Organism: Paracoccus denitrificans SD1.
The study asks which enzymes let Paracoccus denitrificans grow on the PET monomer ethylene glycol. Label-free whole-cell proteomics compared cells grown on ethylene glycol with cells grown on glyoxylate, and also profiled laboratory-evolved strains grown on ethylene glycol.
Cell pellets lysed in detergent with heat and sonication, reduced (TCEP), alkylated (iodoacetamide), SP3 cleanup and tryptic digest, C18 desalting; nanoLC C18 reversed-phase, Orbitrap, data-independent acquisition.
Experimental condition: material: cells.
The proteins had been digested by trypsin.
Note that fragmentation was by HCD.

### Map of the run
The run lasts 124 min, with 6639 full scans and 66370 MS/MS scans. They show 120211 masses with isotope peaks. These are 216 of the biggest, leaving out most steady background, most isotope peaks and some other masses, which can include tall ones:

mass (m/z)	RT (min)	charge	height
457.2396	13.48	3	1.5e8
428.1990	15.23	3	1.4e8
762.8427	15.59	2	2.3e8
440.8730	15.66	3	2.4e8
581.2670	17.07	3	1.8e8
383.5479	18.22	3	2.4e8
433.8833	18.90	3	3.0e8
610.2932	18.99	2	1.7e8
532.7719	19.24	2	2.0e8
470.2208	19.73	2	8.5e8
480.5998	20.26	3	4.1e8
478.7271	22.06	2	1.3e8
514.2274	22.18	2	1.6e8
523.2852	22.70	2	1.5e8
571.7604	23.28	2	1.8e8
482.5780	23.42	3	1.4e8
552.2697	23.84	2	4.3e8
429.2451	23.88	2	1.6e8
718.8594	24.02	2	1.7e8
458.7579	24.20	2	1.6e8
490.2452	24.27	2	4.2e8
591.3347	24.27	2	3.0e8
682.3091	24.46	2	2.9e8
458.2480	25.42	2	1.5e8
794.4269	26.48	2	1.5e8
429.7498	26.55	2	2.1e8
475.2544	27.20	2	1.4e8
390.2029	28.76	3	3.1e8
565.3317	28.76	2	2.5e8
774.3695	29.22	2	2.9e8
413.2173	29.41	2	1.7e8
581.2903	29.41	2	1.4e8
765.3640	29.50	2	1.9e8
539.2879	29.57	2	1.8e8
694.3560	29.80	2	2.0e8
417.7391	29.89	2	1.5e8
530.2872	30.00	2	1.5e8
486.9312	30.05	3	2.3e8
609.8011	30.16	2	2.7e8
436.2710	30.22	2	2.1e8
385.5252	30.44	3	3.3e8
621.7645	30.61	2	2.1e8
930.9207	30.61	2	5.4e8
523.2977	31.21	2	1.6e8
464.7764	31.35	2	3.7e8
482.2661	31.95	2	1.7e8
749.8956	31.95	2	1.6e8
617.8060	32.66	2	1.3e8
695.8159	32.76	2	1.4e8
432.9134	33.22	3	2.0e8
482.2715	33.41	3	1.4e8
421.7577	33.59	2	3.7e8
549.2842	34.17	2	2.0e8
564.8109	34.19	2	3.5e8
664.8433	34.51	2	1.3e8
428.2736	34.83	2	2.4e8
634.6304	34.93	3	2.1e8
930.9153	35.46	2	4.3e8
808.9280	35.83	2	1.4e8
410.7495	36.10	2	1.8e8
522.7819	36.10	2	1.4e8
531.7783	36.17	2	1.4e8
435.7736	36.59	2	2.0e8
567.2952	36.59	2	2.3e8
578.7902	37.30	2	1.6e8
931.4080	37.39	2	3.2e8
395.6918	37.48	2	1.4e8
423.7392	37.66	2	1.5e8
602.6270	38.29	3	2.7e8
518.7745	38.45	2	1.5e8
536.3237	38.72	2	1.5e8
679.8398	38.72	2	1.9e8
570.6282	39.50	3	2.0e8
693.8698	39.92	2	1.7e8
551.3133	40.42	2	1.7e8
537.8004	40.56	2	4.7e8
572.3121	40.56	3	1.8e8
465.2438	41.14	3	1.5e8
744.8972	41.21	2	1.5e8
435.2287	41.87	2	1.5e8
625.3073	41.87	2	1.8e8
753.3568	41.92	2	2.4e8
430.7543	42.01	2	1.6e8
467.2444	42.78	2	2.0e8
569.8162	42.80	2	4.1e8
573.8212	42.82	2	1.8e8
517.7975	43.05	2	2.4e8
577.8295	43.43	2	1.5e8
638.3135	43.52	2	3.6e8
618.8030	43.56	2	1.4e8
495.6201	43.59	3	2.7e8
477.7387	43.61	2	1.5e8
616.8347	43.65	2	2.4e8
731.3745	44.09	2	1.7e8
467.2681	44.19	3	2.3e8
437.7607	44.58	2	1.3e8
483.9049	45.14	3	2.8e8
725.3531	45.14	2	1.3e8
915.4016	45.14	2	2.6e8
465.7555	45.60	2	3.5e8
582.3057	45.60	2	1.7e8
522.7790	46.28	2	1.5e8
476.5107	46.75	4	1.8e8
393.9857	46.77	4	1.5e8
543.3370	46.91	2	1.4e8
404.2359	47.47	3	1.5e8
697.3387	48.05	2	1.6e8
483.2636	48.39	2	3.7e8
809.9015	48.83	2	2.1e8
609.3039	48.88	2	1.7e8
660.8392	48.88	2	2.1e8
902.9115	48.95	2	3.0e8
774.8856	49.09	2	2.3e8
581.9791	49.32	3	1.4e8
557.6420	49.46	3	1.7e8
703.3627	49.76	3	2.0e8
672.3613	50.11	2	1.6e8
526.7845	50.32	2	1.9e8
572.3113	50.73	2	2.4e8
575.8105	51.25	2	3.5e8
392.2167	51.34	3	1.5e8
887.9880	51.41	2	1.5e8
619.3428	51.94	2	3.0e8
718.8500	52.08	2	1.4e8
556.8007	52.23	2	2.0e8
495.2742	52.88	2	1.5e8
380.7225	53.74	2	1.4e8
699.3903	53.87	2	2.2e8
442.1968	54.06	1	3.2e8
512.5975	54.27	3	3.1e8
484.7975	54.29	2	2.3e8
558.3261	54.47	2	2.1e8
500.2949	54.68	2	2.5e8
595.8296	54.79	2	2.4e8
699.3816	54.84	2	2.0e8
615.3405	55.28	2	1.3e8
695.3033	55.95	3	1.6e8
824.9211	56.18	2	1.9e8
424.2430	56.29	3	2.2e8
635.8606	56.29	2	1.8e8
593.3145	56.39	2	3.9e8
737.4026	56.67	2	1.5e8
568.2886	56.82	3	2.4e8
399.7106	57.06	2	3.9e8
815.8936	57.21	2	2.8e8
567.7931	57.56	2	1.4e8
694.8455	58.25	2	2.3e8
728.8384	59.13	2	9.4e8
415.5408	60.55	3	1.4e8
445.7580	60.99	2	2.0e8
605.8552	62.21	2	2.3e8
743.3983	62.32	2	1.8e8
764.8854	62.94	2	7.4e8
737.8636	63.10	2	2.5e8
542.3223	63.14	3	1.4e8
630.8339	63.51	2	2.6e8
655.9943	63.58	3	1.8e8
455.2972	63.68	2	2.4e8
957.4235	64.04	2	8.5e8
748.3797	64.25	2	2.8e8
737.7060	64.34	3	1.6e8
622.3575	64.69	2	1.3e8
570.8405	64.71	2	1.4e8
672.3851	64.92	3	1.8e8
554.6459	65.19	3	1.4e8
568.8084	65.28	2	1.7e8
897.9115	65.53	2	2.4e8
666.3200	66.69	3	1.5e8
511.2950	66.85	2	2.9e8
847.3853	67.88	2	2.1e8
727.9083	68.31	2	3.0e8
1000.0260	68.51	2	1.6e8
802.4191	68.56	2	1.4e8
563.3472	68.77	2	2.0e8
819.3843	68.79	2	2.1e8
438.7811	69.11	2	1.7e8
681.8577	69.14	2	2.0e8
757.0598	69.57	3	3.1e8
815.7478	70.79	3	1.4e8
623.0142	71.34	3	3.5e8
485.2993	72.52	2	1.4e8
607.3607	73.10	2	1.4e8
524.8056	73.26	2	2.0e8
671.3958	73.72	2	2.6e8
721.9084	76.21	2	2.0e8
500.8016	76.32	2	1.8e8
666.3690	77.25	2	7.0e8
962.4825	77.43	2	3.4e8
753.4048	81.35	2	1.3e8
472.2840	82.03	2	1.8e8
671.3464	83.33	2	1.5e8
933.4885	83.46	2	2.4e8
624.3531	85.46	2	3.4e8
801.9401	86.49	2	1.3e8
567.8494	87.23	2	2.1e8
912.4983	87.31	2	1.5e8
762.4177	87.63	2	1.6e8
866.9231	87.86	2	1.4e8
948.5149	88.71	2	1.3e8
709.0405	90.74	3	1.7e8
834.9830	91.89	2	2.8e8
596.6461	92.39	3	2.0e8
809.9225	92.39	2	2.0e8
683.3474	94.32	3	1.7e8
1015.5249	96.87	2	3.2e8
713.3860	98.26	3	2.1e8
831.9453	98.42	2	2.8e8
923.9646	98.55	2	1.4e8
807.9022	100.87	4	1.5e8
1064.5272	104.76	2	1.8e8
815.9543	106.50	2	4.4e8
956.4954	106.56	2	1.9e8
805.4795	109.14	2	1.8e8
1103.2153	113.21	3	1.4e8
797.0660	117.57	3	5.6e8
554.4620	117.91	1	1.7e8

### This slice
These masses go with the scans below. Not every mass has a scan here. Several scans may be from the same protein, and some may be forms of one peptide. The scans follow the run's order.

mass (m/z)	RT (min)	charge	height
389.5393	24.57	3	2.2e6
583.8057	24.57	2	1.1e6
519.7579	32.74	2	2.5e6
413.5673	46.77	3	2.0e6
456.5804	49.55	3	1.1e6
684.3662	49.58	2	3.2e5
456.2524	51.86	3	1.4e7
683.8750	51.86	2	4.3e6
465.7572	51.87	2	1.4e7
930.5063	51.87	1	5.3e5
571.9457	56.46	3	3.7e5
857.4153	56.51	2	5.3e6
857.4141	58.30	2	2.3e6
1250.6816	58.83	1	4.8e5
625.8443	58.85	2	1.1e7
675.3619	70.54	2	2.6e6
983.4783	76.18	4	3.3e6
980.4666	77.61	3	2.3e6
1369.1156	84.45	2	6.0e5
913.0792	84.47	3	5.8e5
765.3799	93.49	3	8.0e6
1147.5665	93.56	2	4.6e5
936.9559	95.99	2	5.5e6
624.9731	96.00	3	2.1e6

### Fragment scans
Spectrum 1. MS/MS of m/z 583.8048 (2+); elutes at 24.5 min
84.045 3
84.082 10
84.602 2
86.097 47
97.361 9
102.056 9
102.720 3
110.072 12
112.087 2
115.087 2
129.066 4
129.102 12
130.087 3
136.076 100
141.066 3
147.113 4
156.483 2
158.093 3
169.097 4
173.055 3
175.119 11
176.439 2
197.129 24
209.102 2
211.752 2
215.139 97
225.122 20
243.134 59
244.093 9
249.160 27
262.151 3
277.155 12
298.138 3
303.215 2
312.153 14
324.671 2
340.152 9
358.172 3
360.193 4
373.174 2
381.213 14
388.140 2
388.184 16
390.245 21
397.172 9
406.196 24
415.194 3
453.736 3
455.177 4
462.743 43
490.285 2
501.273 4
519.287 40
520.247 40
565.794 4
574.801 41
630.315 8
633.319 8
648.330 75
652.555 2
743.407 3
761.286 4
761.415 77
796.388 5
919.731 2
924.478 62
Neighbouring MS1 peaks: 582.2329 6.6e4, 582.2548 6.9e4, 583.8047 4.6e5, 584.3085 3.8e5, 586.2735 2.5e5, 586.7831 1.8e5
First choice: ELYLEESRK - secure, 99%
Peak labels: 84.045 imm E-18, 84.082 imm K-17, 86.097 imm L/I, 102.056 a1, 112.087 imm R-17, 129.102 y1-18, 130.087 y1-17, 136.076 imm Y, 147.113 y1, 215.139 a2, 225.122 b2-18, 243.134 b2, 249.160 int. LY-28, 277.155 int. LY, 303.215 y2, 324.671 y5^2, 381.213 y6^2, 388.184 b3-18, 390.245 y3, 406.196 b3, 453.736 y7-18^2, 462.743 y7^2, 501.273 b4-18, 519.287 b4, 574.801 prec-18^2, 630.315 b5-18, 648.330 b5, 743.407 y6-18, 761.415 y6, 924.478 y7

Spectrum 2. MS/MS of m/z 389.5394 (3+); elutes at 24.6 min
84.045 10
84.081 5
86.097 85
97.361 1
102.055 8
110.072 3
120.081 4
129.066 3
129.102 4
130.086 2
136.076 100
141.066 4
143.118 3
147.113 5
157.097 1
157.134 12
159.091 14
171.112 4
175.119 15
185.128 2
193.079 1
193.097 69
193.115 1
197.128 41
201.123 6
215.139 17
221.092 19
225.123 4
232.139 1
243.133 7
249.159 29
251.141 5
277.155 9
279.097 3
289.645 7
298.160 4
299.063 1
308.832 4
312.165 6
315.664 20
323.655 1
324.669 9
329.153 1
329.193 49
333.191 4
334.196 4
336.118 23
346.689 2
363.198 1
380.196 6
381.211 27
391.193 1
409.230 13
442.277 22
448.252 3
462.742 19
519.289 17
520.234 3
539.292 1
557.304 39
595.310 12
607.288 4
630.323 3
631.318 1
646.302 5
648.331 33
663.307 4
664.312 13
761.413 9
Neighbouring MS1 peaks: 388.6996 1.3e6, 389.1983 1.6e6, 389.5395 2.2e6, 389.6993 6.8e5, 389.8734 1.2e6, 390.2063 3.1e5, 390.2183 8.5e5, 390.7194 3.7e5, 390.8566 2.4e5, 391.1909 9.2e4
The same neutral mass as scan 1, at another charge and at about the same time. The peaks in common include scan 1's b2, b5, y1, y5^2, y6, y6^2 and y7^2.
First choice: ELYLEESRK - secure, 99%
Peak labels: 84.045 imm E-18, 84.081 imm K-17, 86.097 imm L/I, 102.055 a1, 129.102 y1-18, 130.086 y1-17, 136.076 imm Y, 147.113 y1, 215.139 a2, 225.123 b2-18, 243.133 b2, 249.159 int. LY-28, 251.141 y4-18^2, 277.155 int. LY, 308.832 y7^3, 315.664 y5-18^2, 324.669 y5^2, 381.211 y6^2, 462.742 y7^2, 648.331 b5, 761.413 y6

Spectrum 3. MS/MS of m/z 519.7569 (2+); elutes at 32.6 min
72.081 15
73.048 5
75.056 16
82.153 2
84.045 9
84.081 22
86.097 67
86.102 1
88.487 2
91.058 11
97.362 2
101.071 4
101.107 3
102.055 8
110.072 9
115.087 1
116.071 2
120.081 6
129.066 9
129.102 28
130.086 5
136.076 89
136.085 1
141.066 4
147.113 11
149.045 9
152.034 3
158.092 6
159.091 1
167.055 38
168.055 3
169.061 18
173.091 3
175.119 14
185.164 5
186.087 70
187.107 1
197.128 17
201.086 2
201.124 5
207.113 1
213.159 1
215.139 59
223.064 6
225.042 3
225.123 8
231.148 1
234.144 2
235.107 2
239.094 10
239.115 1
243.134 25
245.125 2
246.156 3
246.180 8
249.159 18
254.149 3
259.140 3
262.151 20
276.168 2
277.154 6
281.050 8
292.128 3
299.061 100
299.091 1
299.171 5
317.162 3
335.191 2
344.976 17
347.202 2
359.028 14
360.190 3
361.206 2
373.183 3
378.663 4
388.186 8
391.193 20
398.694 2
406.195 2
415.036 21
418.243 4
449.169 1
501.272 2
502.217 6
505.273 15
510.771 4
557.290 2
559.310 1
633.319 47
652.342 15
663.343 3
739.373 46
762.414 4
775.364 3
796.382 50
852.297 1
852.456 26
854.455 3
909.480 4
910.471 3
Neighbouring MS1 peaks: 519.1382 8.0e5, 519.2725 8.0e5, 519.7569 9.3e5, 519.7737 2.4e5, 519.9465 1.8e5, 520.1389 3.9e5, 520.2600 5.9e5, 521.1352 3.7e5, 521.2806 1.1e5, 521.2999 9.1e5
Against scan 1, the neutral mass is about 128.10 Da lighter. Recurring here: scan 1's b2 and b3. Moved by the same mass, divided by the ion's charge: scan 1's y2 to 175.119 (y1 here), y3 to 262.151 (y2 here), y6 to 633.319 (y5 here), y6^2 to 317.162 (y5^2 here), y7 to 796.382 (y6 here).
First choice: ELYLEESR - secure, 99%
Peak labels: 84.045 imm E-18, 86.097 imm L/I, 102.055 a1, 136.076 imm Y, 158.092 y1-17, 175.119 y1, 215.139 a2, 225.123 b2-18, 243.134 b2, 245.125 y2-17, 262.151 y2, 317.162 y5^2, 373.183 y3-18, 388.186 b3-18, 391.193 y3, 398.694 y6^2, 406.195 b3, 501.272 b4-18, 633.319 y5, 796.382 y6
Probable second peptide in the scan: GQISFSAATR [z=2] - 186.087 b2, 276.168 y2, 299.171 b3, 347.202 y3, 418.243 y4, 505.273 y5, 652.342 y6, 739.373 y7, 852.456 y8

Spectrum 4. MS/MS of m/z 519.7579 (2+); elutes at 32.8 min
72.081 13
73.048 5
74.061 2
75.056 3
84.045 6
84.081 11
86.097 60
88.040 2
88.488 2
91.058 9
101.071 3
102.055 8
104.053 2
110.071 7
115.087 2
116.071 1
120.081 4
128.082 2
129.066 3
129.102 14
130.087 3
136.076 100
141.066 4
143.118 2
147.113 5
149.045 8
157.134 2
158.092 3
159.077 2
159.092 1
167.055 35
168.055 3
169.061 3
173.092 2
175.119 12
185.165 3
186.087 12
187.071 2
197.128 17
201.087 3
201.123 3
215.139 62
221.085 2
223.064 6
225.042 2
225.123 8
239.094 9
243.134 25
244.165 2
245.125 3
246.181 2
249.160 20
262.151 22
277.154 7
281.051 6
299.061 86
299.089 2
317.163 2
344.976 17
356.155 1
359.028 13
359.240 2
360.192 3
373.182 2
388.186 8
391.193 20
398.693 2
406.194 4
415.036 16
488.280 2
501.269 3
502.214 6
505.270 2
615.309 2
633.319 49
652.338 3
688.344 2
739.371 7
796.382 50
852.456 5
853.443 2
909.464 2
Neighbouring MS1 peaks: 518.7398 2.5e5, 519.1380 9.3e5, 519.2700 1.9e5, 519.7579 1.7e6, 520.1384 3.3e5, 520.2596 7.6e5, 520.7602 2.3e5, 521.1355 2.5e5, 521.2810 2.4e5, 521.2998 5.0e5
Same precursor as scan 3 and at about the same time. The peaks in common include that scan's b3, y1, y2, y3, y5, y5^2, y6 and y6^2.
First choice: ELYLEESR - secure, 99%
Peak labels: 84.045 imm E-18, 86.097 imm L/I, 102.055 a1, 136.076 imm Y, 158.092 y1-17, 175.119 y1, 215.139 a2, 225.123 b2-18, 243.134 b2, 245.125 y2-17, 249.160 int. LY-28, 262.151 y2, 277.154 int. LY, 317.163 y5^2, 373.182 y3-18, 388.186 b3-18, 391.193 y3, 398.693 y6^2, 406.194 b3, 501.269 b4-18, 615.309 y5-18, 633.319 y5, 796.382 y6, 909.464 y7
Probable second peptide in the scan: GQISFSAATR [z=2] - 186.087 b2, 505.270 y5, 652.338 y6, 739.371 y7, 852.456 y8

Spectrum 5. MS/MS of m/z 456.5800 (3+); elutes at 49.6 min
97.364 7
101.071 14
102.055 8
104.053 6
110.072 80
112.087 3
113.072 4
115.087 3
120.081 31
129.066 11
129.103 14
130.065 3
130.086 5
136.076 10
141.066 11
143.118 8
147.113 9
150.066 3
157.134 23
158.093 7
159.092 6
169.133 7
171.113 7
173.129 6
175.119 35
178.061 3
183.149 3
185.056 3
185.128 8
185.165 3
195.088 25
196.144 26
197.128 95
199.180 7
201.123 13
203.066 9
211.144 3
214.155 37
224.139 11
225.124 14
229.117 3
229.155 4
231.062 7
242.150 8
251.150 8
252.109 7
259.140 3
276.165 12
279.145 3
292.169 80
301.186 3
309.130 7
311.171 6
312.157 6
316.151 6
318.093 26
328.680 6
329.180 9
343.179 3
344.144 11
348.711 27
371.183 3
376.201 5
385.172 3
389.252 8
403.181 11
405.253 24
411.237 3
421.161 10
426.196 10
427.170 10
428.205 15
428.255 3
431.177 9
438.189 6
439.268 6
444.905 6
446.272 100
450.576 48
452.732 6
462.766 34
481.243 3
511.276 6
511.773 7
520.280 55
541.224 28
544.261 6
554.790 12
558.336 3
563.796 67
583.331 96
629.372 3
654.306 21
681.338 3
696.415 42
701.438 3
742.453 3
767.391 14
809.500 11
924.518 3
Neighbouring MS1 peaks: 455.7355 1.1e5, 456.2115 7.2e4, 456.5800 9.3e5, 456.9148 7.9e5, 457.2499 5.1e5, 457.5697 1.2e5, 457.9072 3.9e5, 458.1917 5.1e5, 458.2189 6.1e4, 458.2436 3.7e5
First choice: QLSN(+0.98)DILHGITR - secure, 99%
Peak labels: 101.071 a1, 110.072 imm H, 112.087 imm R-17, 143.118 int. GI-28, 158.093 y1-17, 171.113 int. GI, 173.129 int. LS-28, 175.119 y1, 185.056 int. SN(+0.98)-18, 195.088 int. HG, 201.123 int. LS, 203.066 int. SN(+0.98), 214.155 a2, 224.139 b2-18, 225.124 b2-17, 229.117 int. DI, 231.062 int. N(+0.98)D, 242.150 b2, 251.150 int. LH, 259.140 y2-17, 276.165 y2, 292.169 y5^2, 301.186 a3, 311.171 b3-18, 312.157 b3-17, 316.151 int. LSN(+0.98), 318.093 int. SN(+0.98)D, 329.180 b3, 344.144 int. N(+0.98)DI, 348.711 y6^2, 376.201 y10^3, 389.252 y3, 405.253 y7^2, 426.196 b4-18, 431.177 int. LSN(+0.98)D, 446.272 y4, 450.576 prec-18^3, 452.732 b8-18^2, 462.766 y8^2, 481.243 b9-18^2, 511.276 y9-18^2, 511.773 y9-18^2 M+1, 520.280 y9^2, 541.224 b5-18, 554.790 y10-18^2, 563.796 y10^2, 583.331 y5, 654.306 b6-18, 696.415 y6, 767.391 b7-18, 809.500 y7, 924.518 y8

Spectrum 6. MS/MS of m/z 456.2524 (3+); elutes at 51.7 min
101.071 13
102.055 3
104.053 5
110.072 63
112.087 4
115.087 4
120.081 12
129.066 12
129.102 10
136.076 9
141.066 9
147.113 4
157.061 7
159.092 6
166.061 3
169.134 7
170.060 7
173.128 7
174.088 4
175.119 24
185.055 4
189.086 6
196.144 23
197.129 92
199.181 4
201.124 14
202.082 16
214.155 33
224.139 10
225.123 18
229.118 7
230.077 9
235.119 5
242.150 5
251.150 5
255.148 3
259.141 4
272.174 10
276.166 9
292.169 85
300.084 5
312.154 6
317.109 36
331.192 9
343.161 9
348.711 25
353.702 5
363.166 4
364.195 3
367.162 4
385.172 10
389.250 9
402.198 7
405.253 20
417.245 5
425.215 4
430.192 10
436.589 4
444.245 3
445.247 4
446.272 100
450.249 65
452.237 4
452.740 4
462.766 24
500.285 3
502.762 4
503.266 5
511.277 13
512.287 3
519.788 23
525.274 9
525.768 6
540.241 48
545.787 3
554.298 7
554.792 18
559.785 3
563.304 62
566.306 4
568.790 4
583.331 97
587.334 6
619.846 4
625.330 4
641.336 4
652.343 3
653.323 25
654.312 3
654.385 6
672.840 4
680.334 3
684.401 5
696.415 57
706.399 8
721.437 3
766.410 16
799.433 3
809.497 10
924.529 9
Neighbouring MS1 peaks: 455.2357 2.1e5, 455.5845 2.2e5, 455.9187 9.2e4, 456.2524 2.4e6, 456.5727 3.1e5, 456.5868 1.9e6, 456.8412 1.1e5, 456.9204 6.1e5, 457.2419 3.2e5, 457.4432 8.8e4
Relative to scan 5, this peptide measures about 0.98 Da lighter. The peaks in common include scan 5's y5, y5^2, y6, y6^2, y7, y7^2, y8 and y8^2. Moved by the same mass, divided by the ion's charge: scan 5's y9^2 to 519.788, y10^2 to 563.304.
First choice: QLSNDILHGITR - secure, 99%
Peak labels: 101.071 a1, 110.072 imm H, 112.087 imm R-17, 173.128 int. LS-28, 174.088 int. SN-28, 175.119 y1, 201.124 int. LS, 202.082 int. SN, 214.155 a2, 224.139 b2-18, 225.123 b2-17, 229.118 int. DI, 230.077 int. ND, 242.150 b2, 251.150 int. LH, 259.141 y2-17, 276.166 y2, 292.169 y5^2, 312.154 b3-17, 317.109 int. SND, 343.161 int. NDI, 348.711 y6^2, 389.250 y3, 405.253 y7^2, 425.215 b4-18, 430.192 int. LSND, 446.272 y4, 450.249 prec-18^3, 452.237 b8-18^2, 452.740 b8-18^2 M+1, 462.766 y8^2, 511.277 y9-17^2, 519.788 y9^2, 540.241 b5-18, 554.298 y10-18^2, 554.792 y10-17^2, 563.304 y10^2, 566.306 y5-17, 583.331 y5, 619.846 y11^2, 653.323 b6-18, 654.312 b6-17, 696.415 y6, 766.410 b7-18, 809.497 y7, 924.529 y8

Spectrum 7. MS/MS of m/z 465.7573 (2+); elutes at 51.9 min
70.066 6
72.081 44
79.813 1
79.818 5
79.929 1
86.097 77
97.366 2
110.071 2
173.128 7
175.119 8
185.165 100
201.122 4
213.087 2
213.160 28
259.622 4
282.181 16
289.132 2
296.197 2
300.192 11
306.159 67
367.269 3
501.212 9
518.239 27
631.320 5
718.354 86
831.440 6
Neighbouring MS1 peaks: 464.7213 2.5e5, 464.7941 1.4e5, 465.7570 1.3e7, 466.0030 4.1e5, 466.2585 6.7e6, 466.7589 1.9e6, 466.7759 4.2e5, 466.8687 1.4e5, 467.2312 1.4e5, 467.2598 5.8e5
First choice: VISIPDMR - secure, 99%
Peak labels: 70.066 imm P, 72.081 imm V, 86.097 imm L/I, 173.128 int. IS-28, 175.119 y1, 185.165 a2, 201.122 int. IS, 213.087 int. PD, 213.160 b2, 259.622 y4^2, 282.181 b3-18, 289.132 y2-17, 300.192 b3, 306.159 y2, 501.212 y4-17, 518.239 y4, 631.320 y5, 718.354 y6, 831.440 y7

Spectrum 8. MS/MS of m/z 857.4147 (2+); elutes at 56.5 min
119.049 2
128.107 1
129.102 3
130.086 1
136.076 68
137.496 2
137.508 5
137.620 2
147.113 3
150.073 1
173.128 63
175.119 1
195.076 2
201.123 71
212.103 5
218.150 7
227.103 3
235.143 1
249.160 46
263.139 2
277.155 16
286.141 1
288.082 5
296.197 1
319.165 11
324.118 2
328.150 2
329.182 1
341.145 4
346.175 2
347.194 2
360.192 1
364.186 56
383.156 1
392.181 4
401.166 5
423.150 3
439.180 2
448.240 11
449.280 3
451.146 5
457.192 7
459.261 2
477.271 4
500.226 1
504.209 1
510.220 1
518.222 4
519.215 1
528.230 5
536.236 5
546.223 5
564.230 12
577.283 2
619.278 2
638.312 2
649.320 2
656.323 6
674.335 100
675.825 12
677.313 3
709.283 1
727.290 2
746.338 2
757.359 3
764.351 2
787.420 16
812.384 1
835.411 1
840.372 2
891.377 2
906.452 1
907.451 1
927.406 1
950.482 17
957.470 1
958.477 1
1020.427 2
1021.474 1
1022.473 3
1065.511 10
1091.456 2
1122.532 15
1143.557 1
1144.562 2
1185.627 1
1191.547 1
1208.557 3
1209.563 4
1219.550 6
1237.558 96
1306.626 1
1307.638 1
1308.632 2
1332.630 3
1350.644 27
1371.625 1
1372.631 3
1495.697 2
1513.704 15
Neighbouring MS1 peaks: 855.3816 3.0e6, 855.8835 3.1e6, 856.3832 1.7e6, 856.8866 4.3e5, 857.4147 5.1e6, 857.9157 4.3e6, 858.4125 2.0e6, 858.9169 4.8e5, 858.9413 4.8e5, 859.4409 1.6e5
First choice: TVYLN(+0.98)GDYLPETEAK - secure, 99%
Peak labels: 129.102 y1-18, 130.086 y1-17, 136.076 imm Y, 147.113 y1, 173.128 a2, 201.123 b2, 218.150 y2, 227.103 int. PE, 235.143 int. VY-28, 249.160 int. YL-28, 263.139 int. VY, 277.155 int. YL, 286.141 int. LN(+0.98)G, 288.082 int. N(+0.98)GD, 328.150 int. PET, 329.182 y3-18, 346.175 b3-18, 347.194 y3, 364.186 b3, 392.181 int. YLN(+0.98), 401.166 int. LN(+0.98)GD, 448.240 y4, 451.146 int. N(+0.98)GDY, 457.192 int. PETE, 459.261 b4-18, 477.271 b4, 528.230 int. PETEA, 577.283 y5, 619.278 y11^2, 649.320 b6, 656.323 y6-18, 674.335 y6, 675.825 y12^2, 746.338 b7-18, 757.359 y13^2, 764.351 b7, 787.420 y7, 927.406 b8, 950.482 y8, 1065.511 y9, 1122.532 y10, 1219.550 y11-18, 1237.558 y11, 1332.630 y12-18, 1350.644 y12, 1495.697 y13-18, 1513.704 y13

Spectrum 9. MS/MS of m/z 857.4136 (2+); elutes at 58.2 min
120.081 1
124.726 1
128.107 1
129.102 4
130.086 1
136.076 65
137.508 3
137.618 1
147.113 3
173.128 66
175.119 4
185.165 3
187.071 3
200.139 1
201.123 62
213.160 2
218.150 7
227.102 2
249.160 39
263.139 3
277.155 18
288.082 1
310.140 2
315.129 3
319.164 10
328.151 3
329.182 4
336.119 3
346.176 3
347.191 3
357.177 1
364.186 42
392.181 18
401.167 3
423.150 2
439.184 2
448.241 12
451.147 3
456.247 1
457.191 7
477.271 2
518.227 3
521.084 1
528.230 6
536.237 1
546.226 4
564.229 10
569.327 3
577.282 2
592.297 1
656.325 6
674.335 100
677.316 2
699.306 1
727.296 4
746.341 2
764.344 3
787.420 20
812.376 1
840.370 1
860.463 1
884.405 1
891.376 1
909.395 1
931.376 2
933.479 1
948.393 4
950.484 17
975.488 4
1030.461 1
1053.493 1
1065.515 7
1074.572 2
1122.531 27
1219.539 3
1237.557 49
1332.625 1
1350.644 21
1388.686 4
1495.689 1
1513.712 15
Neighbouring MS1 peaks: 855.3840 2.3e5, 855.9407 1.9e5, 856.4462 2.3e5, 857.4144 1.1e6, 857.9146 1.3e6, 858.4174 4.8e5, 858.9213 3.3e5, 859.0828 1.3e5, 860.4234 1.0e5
The same precursor as scan 8, but 2 min later. Shared peaks include that scan's y6, y7, y8, y9, y10, y11, y12 and y13.
First choice: TVYLN(+0.98)GDYLPETEAK - secure, 99%
Peak labels: 129.102 y1-18, 130.086 y1-17, 136.076 imm Y, 147.113 y1, 173.128 a2, 200.139 y2-18, 201.123 b2, 218.150 y2, 227.102 int. PE, 249.160 int. YL-28, 263.139 int. VY, 277.155 int. YL, 288.082 int. N(+0.98)GD, 310.140 int. PET-18, 328.151 int. PET, 329.182 y3-18, 336.119 int. GDY, 346.176 b3-18, 347.191 y3, 364.186 b3, 392.181 int. YLN(+0.98), 401.167 int. LN(+0.98)GD, 448.241 y4, 451.147 int. N(+0.98)GDY, 457.191 int. PETE, 477.271 b4, 528.230 int. PETEA, 577.282 y5, 592.297 b5, 656.325 y6-18, 674.335 y6, 746.341 b7-18, 764.344 b7, 787.420 y7, 909.395 b8-18, 950.484 y8, 1065.515 y9, 1122.531 y10, 1219.539 y11-18, 1237.557 y11, 1332.625 y12-18, 1350.644 y12, 1495.689 y13-18, 1513.712 y13

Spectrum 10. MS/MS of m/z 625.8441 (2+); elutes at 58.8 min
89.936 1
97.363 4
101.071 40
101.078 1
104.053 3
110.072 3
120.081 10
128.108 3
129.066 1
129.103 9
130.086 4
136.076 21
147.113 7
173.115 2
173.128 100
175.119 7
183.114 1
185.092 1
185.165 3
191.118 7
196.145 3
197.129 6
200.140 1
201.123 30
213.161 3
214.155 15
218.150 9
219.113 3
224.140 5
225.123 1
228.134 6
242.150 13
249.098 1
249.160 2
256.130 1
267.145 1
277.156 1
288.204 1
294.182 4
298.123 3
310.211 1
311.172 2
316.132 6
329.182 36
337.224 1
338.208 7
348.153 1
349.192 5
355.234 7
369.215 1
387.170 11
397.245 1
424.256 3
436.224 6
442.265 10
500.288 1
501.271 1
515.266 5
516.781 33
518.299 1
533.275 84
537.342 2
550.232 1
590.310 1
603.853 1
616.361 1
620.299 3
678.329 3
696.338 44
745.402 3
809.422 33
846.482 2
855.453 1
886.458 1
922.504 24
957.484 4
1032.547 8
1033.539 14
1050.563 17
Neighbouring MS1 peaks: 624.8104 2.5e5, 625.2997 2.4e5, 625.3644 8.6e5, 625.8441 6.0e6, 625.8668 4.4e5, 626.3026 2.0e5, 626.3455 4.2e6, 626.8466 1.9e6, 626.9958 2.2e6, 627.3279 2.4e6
First choice: TVQLLYPSMAK - secure, 99%
Peak labels: 101.071 imm Q, 104.053 imm M, 129.103 y1-18, 130.086 y1-17, 136.076 imm Y, 147.113 y1, 173.128 a2, 183.114 b2-18, 185.092 int. PS, 200.140 y2-18, 201.123 b2, 214.155 int. QL-28, 218.150 y2, 228.134 int. VQ, 242.150 int. QL, 249.160 int. LY-28, 277.156 int. LY, 298.123 int. PSM-18, 311.172 b3-18, 316.132 int. PSM, 329.182 b3, 348.153 int. YPS, 349.192 y3, 355.234 int. QLL, 387.170 int. PSMA, 424.256 b4-18, 436.224 y4, 442.265 b4, 515.266 y5-18, 516.781 y9-18^2, 518.299 int. QLLY, 533.275 y5, 537.342 b5-18, 678.329 y6-18, 696.338 y6, 809.422 y7, 922.504 y8, 1032.547 y9-18, 1033.539 b9, 1050.563 y9

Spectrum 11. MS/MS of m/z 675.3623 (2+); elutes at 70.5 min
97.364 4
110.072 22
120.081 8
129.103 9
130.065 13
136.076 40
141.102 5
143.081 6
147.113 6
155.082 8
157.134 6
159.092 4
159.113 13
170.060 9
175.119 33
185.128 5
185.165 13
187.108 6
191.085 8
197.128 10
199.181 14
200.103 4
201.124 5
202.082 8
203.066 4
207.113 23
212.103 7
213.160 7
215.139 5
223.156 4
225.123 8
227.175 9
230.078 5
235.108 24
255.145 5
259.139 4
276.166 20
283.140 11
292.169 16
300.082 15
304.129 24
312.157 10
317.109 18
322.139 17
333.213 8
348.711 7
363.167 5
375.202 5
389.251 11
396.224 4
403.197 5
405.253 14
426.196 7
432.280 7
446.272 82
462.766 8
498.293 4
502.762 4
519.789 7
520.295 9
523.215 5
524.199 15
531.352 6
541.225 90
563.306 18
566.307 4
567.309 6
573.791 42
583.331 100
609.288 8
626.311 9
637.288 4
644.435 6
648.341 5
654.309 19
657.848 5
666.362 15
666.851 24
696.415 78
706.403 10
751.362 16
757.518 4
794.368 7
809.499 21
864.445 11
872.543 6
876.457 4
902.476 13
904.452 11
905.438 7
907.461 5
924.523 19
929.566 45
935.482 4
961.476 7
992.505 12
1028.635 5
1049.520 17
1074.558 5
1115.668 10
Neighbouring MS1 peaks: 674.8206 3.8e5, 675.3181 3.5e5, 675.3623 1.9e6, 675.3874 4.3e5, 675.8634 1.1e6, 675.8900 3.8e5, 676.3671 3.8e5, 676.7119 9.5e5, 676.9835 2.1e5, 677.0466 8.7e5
Compared with scan 6, this peptide measures about 17.03 Da lighter. Recurring here: that scan's y6, y6^2, y7, y7^2, y8, y8^2, y9^2 and y10^2. Moved by the same mass: scan 6's b2 to 225.123.
First choice: (-17.03)-QLSNDILHGITR - secure, 99%
Peak labels: 110.072 imm H, 175.119 y1, 197.128 a2, 199.181 int. IL-28, 201.124 int. LS, 202.082 int. SN, 207.113 b2-18, 215.139 int. IT, 225.123 b2, 227.175 int. IL, 230.078 int. ND, 259.139 y2-17, 276.166 y2, 312.157 b3, 317.109 int. SND, 348.711 y6^2, 389.251 y3, 405.253 y7^2, 426.196 b4, 446.272 y4, 462.766 y8^2, 519.789 y9^2, 520.295 y9^2 M+1, 523.215 b5-18, 524.199 b5-17, 541.225 b5, 563.306 y10^2, 566.307 y5-17, 583.331 y5, 626.311 a6, 637.288 b6-17, 654.309 b6, 666.362 prec-18^2, 666.851 prec-17^2, 696.415 y6, 809.499 y7, 876.457 a8, 904.452 b8, 924.523 y8, 961.476 b9, 1074.558 b10

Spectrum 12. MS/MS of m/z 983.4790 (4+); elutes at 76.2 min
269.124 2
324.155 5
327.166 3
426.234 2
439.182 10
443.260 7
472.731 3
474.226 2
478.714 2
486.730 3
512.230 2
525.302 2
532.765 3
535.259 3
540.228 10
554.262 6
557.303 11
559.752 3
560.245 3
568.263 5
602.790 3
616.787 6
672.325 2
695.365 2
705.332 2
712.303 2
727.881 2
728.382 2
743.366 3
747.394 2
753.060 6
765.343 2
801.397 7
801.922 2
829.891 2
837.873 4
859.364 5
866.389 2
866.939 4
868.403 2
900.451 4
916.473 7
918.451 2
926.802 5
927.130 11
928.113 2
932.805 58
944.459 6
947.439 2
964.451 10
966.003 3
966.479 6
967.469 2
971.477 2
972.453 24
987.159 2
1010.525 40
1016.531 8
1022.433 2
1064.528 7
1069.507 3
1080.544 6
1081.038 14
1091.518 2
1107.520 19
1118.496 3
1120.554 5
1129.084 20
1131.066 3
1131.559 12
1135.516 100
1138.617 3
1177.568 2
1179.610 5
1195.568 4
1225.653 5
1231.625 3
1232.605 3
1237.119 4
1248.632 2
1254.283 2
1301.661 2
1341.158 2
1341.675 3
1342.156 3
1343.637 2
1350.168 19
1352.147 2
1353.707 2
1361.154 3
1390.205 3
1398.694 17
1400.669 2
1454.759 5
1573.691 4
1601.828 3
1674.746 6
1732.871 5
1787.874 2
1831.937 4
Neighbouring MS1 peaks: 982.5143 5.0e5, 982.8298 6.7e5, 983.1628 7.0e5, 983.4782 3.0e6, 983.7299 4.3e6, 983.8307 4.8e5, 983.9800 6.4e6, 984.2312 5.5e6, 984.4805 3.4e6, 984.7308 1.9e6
First choice: GNPGDRDFIYPPEDTPQTVVMFTQSKPGLADNPQAK - secure, 99%
Peak labels: 269.124 b3, 324.155 int. PPE, 327.166 int. TPQ, 426.234 y4-17, 439.182 int. PPED, 443.260 y4, 486.730 b9^2, 525.302 int. PQTVV, 540.228 int. PPEDT, 557.303 y5, 559.752 b10-17^2, 568.263 b10^2, 616.787 b11^2, 672.325 y6, 712.303 b7, 727.881 y14^2, 728.382 y14^2 M+1, 743.366 y7, 753.060 y21^3, 837.873 b15^2, 859.364 b8, 866.939 y16^2, 900.451 y25^3, 916.473 y17^2, 932.805 y26^3, 944.459 a9, 966.003 y18^2, 972.453 b9, 987.159 y27^3, 1010.525 y10, 1016.531 y19^2, 1091.518 b20-17^2, 1107.520 a10, 1118.496 b10-17, 1129.084 y21^2, 1135.516 b10, 1138.617 y11, 1179.610 y22^2, 1225.653 y12, 1237.119 y23^2, 1341.158 y25-18^2, 1350.168 y25^2, 1353.707 y13, 1398.694 y26^2, 1454.759 y14, 1573.691 b14, 1601.828 y15, 1674.746 b15, 1732.871 y16, 1831.937 y17

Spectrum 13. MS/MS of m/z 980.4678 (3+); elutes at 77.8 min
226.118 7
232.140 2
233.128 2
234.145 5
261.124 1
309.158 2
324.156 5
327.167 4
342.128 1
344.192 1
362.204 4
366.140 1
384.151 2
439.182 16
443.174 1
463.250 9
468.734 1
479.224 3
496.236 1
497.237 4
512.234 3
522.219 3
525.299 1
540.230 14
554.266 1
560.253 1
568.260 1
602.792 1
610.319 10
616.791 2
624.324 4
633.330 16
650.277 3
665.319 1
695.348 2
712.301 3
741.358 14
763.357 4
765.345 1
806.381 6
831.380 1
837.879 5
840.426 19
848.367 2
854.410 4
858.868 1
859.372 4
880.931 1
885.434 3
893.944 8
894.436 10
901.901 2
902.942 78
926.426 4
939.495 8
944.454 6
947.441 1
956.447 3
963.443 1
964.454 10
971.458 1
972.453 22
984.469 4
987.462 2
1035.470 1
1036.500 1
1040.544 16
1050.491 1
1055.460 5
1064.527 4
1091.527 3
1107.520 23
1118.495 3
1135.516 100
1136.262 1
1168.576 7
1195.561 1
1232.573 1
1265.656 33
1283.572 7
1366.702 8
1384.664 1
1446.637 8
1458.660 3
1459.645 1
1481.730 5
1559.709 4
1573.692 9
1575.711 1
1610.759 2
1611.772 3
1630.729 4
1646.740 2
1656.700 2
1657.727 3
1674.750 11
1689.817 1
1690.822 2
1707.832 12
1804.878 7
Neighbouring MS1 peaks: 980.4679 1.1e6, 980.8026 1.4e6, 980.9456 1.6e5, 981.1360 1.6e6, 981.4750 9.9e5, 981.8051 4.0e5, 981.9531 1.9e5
Compared with scan 12, the neutral mass is about 991.51 Da lighter. The peaks in common include scan 12's b8, b9, b10, b10^2, b11^2, b14, b15 and b15^2. Moved by the same mass: scan 12's y12 to 234.145 (y2 here), y13 to 362.204 (y3 here), y14 to 463.250 (y4 here), y15 to 610.319 (y5 here), y16 to 741.358 (y6 here).
First choice: GNPGDRDFIYPPEDTPQTVVMFTQSK - secure, 99%
Peak labels: 226.118 int. PQ, 233.128 int. YP-28, 234.145 y2, 261.124 int. YP, 309.158 int. TPQ-18, 324.156 int. PPE, 327.167 int. TPQ, 342.128 int. PED, 344.192 y3-18, 362.204 y3, 384.151 int. NPGD, 439.182 int. PPED, 443.174 int. PEDT, 463.250 y4, 525.299 int. PQTVV, 540.230 int. PPEDT, 568.260 b10^2, 610.319 y5, 616.791 b11^2, 624.324 y11-18^2, 633.330 y11^2, 665.319 b12^2, 712.301 b7, 741.358 y6, 837.879 b15^2, 840.426 y7, 854.410 y15^2, 859.372 b8, 893.944 y16-18^2, 894.436 y16-17^2, 902.942 y16^2, 939.495 y8, 944.454 a9, 972.453 b9, 984.469 y17^2, 1040.544 y9, 1050.491 b19^2, 1107.520 a10, 1118.495 b10-17, 1135.516 b10, 1232.573 b11, 1265.656 y11, 1366.702 y12, 1384.664 y24^2, 1458.660 b13, 1481.730 y13, 1573.692 b14, 1610.759 y14, 1611.772 y14 M+1, 1646.740 a15, 1657.727 b15-17, 1674.750 b15, 1689.817 y15-18, 1690.822 y15-18 M+1, 1707.832 y15, 1804.878 y16

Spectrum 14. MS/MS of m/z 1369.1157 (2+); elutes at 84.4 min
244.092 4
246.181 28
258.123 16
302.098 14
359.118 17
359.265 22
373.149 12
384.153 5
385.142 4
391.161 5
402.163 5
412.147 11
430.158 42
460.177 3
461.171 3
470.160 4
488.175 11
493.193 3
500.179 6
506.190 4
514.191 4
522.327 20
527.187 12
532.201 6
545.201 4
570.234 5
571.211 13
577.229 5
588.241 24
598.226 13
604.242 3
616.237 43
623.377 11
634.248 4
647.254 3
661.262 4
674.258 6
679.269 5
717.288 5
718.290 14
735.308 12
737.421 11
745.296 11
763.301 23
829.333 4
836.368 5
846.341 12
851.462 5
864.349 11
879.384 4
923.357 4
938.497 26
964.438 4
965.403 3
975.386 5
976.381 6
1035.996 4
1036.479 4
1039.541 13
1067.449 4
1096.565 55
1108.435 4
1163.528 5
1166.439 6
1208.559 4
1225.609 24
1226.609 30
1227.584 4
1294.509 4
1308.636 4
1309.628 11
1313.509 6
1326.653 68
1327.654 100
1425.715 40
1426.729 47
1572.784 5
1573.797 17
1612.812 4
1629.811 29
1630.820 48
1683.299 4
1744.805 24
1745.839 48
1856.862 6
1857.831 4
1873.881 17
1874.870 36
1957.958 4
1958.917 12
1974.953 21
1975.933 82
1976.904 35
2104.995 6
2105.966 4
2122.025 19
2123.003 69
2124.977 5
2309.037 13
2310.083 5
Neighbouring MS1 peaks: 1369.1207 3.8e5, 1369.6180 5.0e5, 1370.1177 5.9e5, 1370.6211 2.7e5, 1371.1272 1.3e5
First choice: GADDAWFTEDGFVTEGTSNNTYIVK - secure, 99%
Peak labels: 244.092 b3, 246.181 y2, 258.123 int. AW, 302.098 int. ADD, 359.118 b4, 359.265 y3, 373.149 int. DAW, 402.163 a5, 412.147 b5-18, 430.158 b5, 488.175 int. DDAW, 493.193 int. FTED, 522.327 y4, 588.241 a6, 598.226 b6-18, 616.237 b6, 623.377 y5, 735.308 a7, 737.421 y6, 745.296 b7-18, 763.301 b7, 846.341 b8-18, 851.462 y7, 864.349 b8, 938.497 y8, 975.386 b9-18, 976.381 b9-18 M+1, 1039.541 y9, 1096.565 y10, 1108.435 b10, 1208.559 y11-17, 1225.609 y11, 1226.609 y11 M+1, 1294.509 b12-18, 1308.636 y12-18, 1309.628 y12-17, 1326.653 y12, 1327.654 y12 M+1, 1425.715 y13, 1426.729 y13 M+1, 1572.784 y14, 1612.812 y15-17, 1629.811 y15, 1630.820 y15 M+1, 1856.862 y17-17, 1873.881 y17, 1874.870 y17 M+1, 1974.953 y18, 2104.995 y19-17, 2122.025 y19

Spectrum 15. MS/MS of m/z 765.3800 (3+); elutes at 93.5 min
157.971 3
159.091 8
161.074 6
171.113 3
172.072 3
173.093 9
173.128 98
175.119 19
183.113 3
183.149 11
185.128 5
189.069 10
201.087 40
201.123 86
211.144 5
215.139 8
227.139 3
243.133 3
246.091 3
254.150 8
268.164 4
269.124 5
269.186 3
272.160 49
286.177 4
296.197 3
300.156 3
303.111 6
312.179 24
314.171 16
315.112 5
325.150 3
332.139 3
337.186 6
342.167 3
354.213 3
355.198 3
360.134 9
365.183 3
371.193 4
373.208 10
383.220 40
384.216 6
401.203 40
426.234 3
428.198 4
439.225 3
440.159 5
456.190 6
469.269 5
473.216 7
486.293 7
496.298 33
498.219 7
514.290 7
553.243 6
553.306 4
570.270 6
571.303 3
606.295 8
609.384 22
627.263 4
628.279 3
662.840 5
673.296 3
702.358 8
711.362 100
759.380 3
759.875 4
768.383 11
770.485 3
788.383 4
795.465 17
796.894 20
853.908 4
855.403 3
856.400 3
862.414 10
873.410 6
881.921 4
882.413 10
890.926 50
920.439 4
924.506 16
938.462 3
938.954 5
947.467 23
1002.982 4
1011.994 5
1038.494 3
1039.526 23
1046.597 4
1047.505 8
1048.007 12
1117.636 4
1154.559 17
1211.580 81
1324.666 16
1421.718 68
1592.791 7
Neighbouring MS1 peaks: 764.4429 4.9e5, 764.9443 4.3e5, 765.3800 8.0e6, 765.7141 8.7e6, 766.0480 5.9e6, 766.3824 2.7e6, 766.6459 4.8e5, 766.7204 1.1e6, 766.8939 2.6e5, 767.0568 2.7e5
First choice: SLAELGMGNPLGDDEWLLAHR - secure, 99%
Peak labels: 159.091 imm W, 161.074 int. GM-28, 171.113 int. LG, 172.072 int. GN, 173.093 int. AE-28, 173.128 a2, 175.119 y1, 183.113 b2-18, 183.149 int. PL-28, 185.128 int. LA, 189.069 int. GM, 201.087 int. AE, 201.123 b2, 211.144 int. PL, 215.139 int. EL-28, 243.133 int. EL, 246.091 int. GMG, 254.150 b3-18, 268.164 int. PLG, 269.124 int. GNP, 272.160 b3, 300.156 int. ELG, 303.111 int. MGN, 312.179 y2, 314.171 int. LAE, 360.134 int. GMGN, 371.193 int. AELG, 373.208 a4, 383.220 y3, 401.203 b4, 486.293 a5, 496.298 y4, 498.219 int. PLGDD, 514.290 b5, 571.303 b6, 606.295 y10^2, 609.384 y5, 627.263 int. PLGDDE, 662.840 y11^2, 702.358 b7, 711.362 y12^2, 759.380 b8, 759.875 y13-17^2, 768.383 y13^2, 788.383 y14-17^2, 795.465 y6, 796.894 y14^2, 853.908 y15-17^2, 855.403 b9-18, 862.414 y15^2, 873.410 b9, 881.921 y16-18^2, 882.413 y16-17^2, 890.926 y16^2, 924.506 y7, 938.462 y17-18^2, 938.954 y17-17^2, 947.467 y17^2, 1002.982 y18-18^2, 1011.994 y18^2, 1038.494 y19-18^2, 1039.526 y8, 1047.505 y19^2, 1048.007 y19^2 M+1, 1154.559 y9, 1211.580 y10, 1324.666 y11, 1421.718 y12, 1592.791 y14

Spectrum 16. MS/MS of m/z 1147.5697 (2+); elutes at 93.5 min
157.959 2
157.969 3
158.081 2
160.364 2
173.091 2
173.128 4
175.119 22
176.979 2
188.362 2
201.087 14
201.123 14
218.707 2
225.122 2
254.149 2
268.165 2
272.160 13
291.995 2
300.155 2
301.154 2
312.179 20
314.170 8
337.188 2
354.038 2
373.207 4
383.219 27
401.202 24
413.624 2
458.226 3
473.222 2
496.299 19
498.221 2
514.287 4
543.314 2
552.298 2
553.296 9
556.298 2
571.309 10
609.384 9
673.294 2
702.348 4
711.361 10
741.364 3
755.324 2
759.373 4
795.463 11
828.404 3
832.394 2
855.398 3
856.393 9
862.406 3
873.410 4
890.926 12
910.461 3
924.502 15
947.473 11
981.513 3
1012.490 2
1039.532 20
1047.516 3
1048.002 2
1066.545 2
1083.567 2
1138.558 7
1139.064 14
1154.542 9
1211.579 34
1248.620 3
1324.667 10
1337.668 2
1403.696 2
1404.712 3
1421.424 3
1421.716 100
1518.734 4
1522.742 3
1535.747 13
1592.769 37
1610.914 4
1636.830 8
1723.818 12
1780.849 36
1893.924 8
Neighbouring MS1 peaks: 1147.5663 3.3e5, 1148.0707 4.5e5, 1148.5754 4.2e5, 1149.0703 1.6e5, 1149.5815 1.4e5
The same neutral mass as scan 15, at another charge and at about the same time. Recurring here: scan 15's y11, y12, y12^2, y14, y15^2, y16^2, y17^2 and y19^2.
First choice: SLAELGMGNPLGDDEWLLAHR - secure, 99%
Peak labels: 173.091 int. AE-28, 173.128 a2, 175.119 y1, 201.087 int. AE, 201.123 b2, 254.149 b3-18, 268.165 int. PLG, 272.160 b3, 300.155 int. ELG, 312.179 y2, 314.170 int. LAE, 373.207 a4, 383.219 y3, 401.202 b4, 496.299 y4, 498.221 int. PLGDD, 514.287 b5, 543.314 a6, 553.296 b6-18, 571.309 b6, 609.384 y5, 702.348 b7, 711.361 y12^2, 741.364 b8-18, 759.373 b8, 795.463 y6, 855.398 b9-18, 856.393 b9-17, 862.406 y15^2, 873.410 b9, 890.926 y16^2, 924.502 y7, 947.473 y17^2, 1039.532 y8, 1047.516 y19^2, 1138.558 prec-18^2, 1139.064 prec-17^2, 1154.542 y9, 1211.579 y10, 1324.667 y11, 1403.696 y12-18, 1421.716 y12, 1518.734 y13-17, 1535.747 y13, 1592.769 y14, 1723.818 y15, 1780.849 y16, 1893.924 y17

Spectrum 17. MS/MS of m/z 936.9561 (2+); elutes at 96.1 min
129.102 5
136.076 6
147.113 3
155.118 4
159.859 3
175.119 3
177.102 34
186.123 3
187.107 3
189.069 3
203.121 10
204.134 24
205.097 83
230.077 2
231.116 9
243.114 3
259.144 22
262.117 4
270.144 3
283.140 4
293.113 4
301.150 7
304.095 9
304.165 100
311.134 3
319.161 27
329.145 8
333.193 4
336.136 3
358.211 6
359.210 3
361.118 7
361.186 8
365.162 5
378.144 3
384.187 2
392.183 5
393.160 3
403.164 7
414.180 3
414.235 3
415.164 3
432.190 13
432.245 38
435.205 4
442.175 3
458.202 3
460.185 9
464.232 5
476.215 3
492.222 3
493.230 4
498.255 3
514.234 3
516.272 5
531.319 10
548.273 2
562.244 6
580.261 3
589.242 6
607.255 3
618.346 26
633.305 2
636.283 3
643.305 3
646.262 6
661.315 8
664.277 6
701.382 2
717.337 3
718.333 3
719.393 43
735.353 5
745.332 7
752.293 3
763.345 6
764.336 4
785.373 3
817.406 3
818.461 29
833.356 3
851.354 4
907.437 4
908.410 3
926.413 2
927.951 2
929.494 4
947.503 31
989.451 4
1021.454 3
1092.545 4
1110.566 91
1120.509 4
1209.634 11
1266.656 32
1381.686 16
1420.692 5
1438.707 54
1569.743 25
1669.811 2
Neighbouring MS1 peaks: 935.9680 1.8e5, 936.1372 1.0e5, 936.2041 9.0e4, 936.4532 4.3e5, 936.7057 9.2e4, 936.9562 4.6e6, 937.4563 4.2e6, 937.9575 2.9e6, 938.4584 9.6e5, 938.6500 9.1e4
First choice: GFVMGDGVYEVTSVLDGK - secure, 99%
Peak labels: 129.102 y1-18, 136.076 imm Y, 147.113 y1, 177.102 a2, 186.123 y2-18, 187.107 y2-17, 189.069 int. MG, 203.121 int. VM-28, 204.134 y2, 205.097 b2, 230.077 int. GDG, 231.116 int. VM, 293.113 int. YE, 301.150 y3-18, 304.095 int. MGD, 304.165 b3, 319.161 y3, 329.145 int. GDGV, 361.118 int. MGDG, 392.183 int. VYE, 403.164 int. VMGD, 414.235 y4-18, 432.245 y4, 435.205 b4, 464.232 a5, 492.222 b5, 493.230 int. YEVT, 589.242 b6-18, 607.255 b6, 618.346 y6, 636.283 a7, 646.262 b7-18, 664.277 b7, 701.382 y7-18, 719.393 y7, 735.353 a8, 745.332 b8-18, 763.345 b8, 785.373 y15^2, 818.461 y8, 926.413 b9, 927.951 prec-18^2, 929.494 y9-18, 947.503 y9, 1110.566 y10, 1209.634 y11, 1266.656 y12, 1381.686 y13, 1420.692 y14-18, 1438.707 y14, 1569.743 y15

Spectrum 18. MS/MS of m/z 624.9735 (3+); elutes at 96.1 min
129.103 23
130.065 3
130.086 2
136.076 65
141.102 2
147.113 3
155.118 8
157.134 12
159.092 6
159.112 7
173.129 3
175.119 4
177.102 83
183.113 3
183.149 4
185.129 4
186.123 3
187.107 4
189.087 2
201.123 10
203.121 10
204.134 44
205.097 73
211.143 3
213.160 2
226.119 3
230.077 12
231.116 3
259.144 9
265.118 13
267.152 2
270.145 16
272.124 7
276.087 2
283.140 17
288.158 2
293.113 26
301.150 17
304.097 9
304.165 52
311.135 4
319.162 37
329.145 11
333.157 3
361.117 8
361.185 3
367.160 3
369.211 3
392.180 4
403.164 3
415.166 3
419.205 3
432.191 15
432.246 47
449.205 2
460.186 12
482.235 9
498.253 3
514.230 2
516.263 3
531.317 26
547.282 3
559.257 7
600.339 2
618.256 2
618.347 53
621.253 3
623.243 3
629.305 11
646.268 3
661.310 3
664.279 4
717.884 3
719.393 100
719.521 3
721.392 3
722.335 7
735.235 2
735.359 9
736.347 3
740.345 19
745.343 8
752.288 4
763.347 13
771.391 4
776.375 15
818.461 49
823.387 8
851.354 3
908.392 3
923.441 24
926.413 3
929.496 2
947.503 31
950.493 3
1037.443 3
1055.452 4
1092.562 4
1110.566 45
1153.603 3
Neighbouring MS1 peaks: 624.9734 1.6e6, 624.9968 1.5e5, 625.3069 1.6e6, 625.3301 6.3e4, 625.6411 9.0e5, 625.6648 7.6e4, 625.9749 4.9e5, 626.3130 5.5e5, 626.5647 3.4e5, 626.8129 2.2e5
Same neutral mass as scan 17, in a different charge state and at about the same time. Recurring here: scan 17's y2, y3, y4, y6, y7, y8, y9 and y10.
First choice: GFVMGDGVYEVTSVLDGK - secure, 99%
Peak labels: 129.103 y1-18, 130.086 y1-17, 136.076 imm Y, 147.113 y1, 173.129 int. VT-28, 177.102 a2, 183.113 int. VT-18, 186.123 y2-18, 187.107 y2-17, 189.087 int. TS, 201.123 int. VT, 203.121 int. VM-28, 204.134 y2, 205.097 b2, 213.160 int. VL, 230.077 int. GDG, 231.116 int. VM, 265.118 int. YE-28, 270.145 int. VTS-18, 272.124 int. DGV, 288.158 int. VTS, 293.113 int. YE, 301.150 y3-18, 304.097 int. MGD, 304.165 b3, 319.162 y3, 329.145 int. GDGV, 361.117 int. MGDG, 392.180 int. VYE, 403.164 int. VMGD, 432.246 y4, 449.205 int. GVYE, 531.317 y5, 600.339 y6-18, 618.347 y6, 646.268 b7-18, 664.279 b7, 719.393 y7, 745.343 b8-18, 763.347 b8, 776.375 y15-18^2, 818.461 y8, 908.392 b9-18, 926.413 b9, 929.496 y9-18, 947.503 y9, 1037.443 b10-18, 1055.452 b10, 1092.562 y10-18, 1110.566 y10

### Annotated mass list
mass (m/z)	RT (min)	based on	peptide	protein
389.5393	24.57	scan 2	ELYLEESRK	Probable branched-chain-amino-acid aminotransferase (A1B066)
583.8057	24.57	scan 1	ELYLEESRK	Probable branched-chain-amino-acid aminotransferase (A1B066)
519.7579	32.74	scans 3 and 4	ELYLEESR	Probable branched-chain-amino-acid aminotransferase (A1B066)
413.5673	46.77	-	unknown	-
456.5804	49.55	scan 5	QLSN(+0.98)DILHGITR	Probable branched-chain-amino-acid aminotransferase (A1B066)
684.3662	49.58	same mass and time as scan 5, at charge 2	QLSN(+0.98)DILHGITR	Probable branched-chain-amino-acid aminotransferase (A1B066)
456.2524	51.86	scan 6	QLSNDILHGITR	Probable branched-chain-amino-acid aminotransferase (A1B066)
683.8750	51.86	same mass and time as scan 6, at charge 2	QLSNDILHGITR	Probable branched-chain-amino-acid aminotransferase (A1B066)
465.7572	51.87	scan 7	VISIPDMR	Probable branched-chain-amino-acid aminotransferase (A1B066)
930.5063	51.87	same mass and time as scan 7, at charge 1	VISIPDMR	Probable branched-chain-amino-acid aminotransferase (A1B066)
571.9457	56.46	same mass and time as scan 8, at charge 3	TVYLN(+0.98)GDYLPETEAK	Probable branched-chain-amino-acid aminotransferase (A1B066)
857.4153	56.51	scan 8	TVYLN(+0.98)GDYLPETEAK	Probable branched-chain-amino-acid aminotransferase (A1B066)
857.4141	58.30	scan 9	TVYLN(+0.98)GDYLPETEAK	Probable branched-chain-amino-acid aminotransferase (A1B066)
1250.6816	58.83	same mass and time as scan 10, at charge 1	TVQLLYPSMAK	Probable branched-chain-amino-acid aminotransferase (A1B066)
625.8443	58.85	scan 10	TVQLLYPSMAK	Probable branched-chain-amino-acid aminotransferase (A1B066)
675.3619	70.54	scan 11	(-17.03)-QLSNDILHGITR	Probable branched-chain-amino-acid aminotransferase (A1B066)
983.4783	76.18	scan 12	GNPGDRDFIYPPEDTPQTVVMFTQSKPGLADNPQAK	Probable branched-chain-amino-acid aminotransferase (A1B066)
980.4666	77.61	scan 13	GNPGDRDFIYPPEDTPQTVVMFTQSK	Probable branched-chain-amino-acid aminotransferase (A1B066)
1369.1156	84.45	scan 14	GADDAWFTEDGFVTEGTSNNTYIVK	Probable branched-chain-amino-acid aminotransferase (A1B066)
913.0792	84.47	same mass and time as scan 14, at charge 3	GADDAWFTEDGFVTEGTSNNTYIVK	Probable branched-chain-amino-acid aminotransferase (A1B066)
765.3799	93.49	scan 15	SLAELGMGNPLGDDEWLLAHR	Probable branched-chain-amino-acid aminotransferase (A1B066)
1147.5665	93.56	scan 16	SLAELGMGNPLGDDEWLLAHR	Probable branched-chain-amino-acid aminotransferase (A1B066)
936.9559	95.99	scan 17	GFVMGDGVYEVTSVLDGK	Probable branched-chain-amino-acid aminotransferase (A1B066)
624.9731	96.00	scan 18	GFVMGDGVYEVTSVLDGK	Probable branched-chain-amino-acid aminotransferase (A1B066)

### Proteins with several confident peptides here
- Scans 1, 2, 3, 4, 5, 6, 7, 8, 9, 10, 11, 12, 13, 14, 15, 16, 17 and 18: 11 peptides of Probable branched-chain-amino-acid aminotransferase (Pden_0798, A1B066). These scans cover residues 4-18, 25-42, 56-76, 96-131, 136-143, 151-161, 168-192, 200-211 and 275-283 of its 286 residues.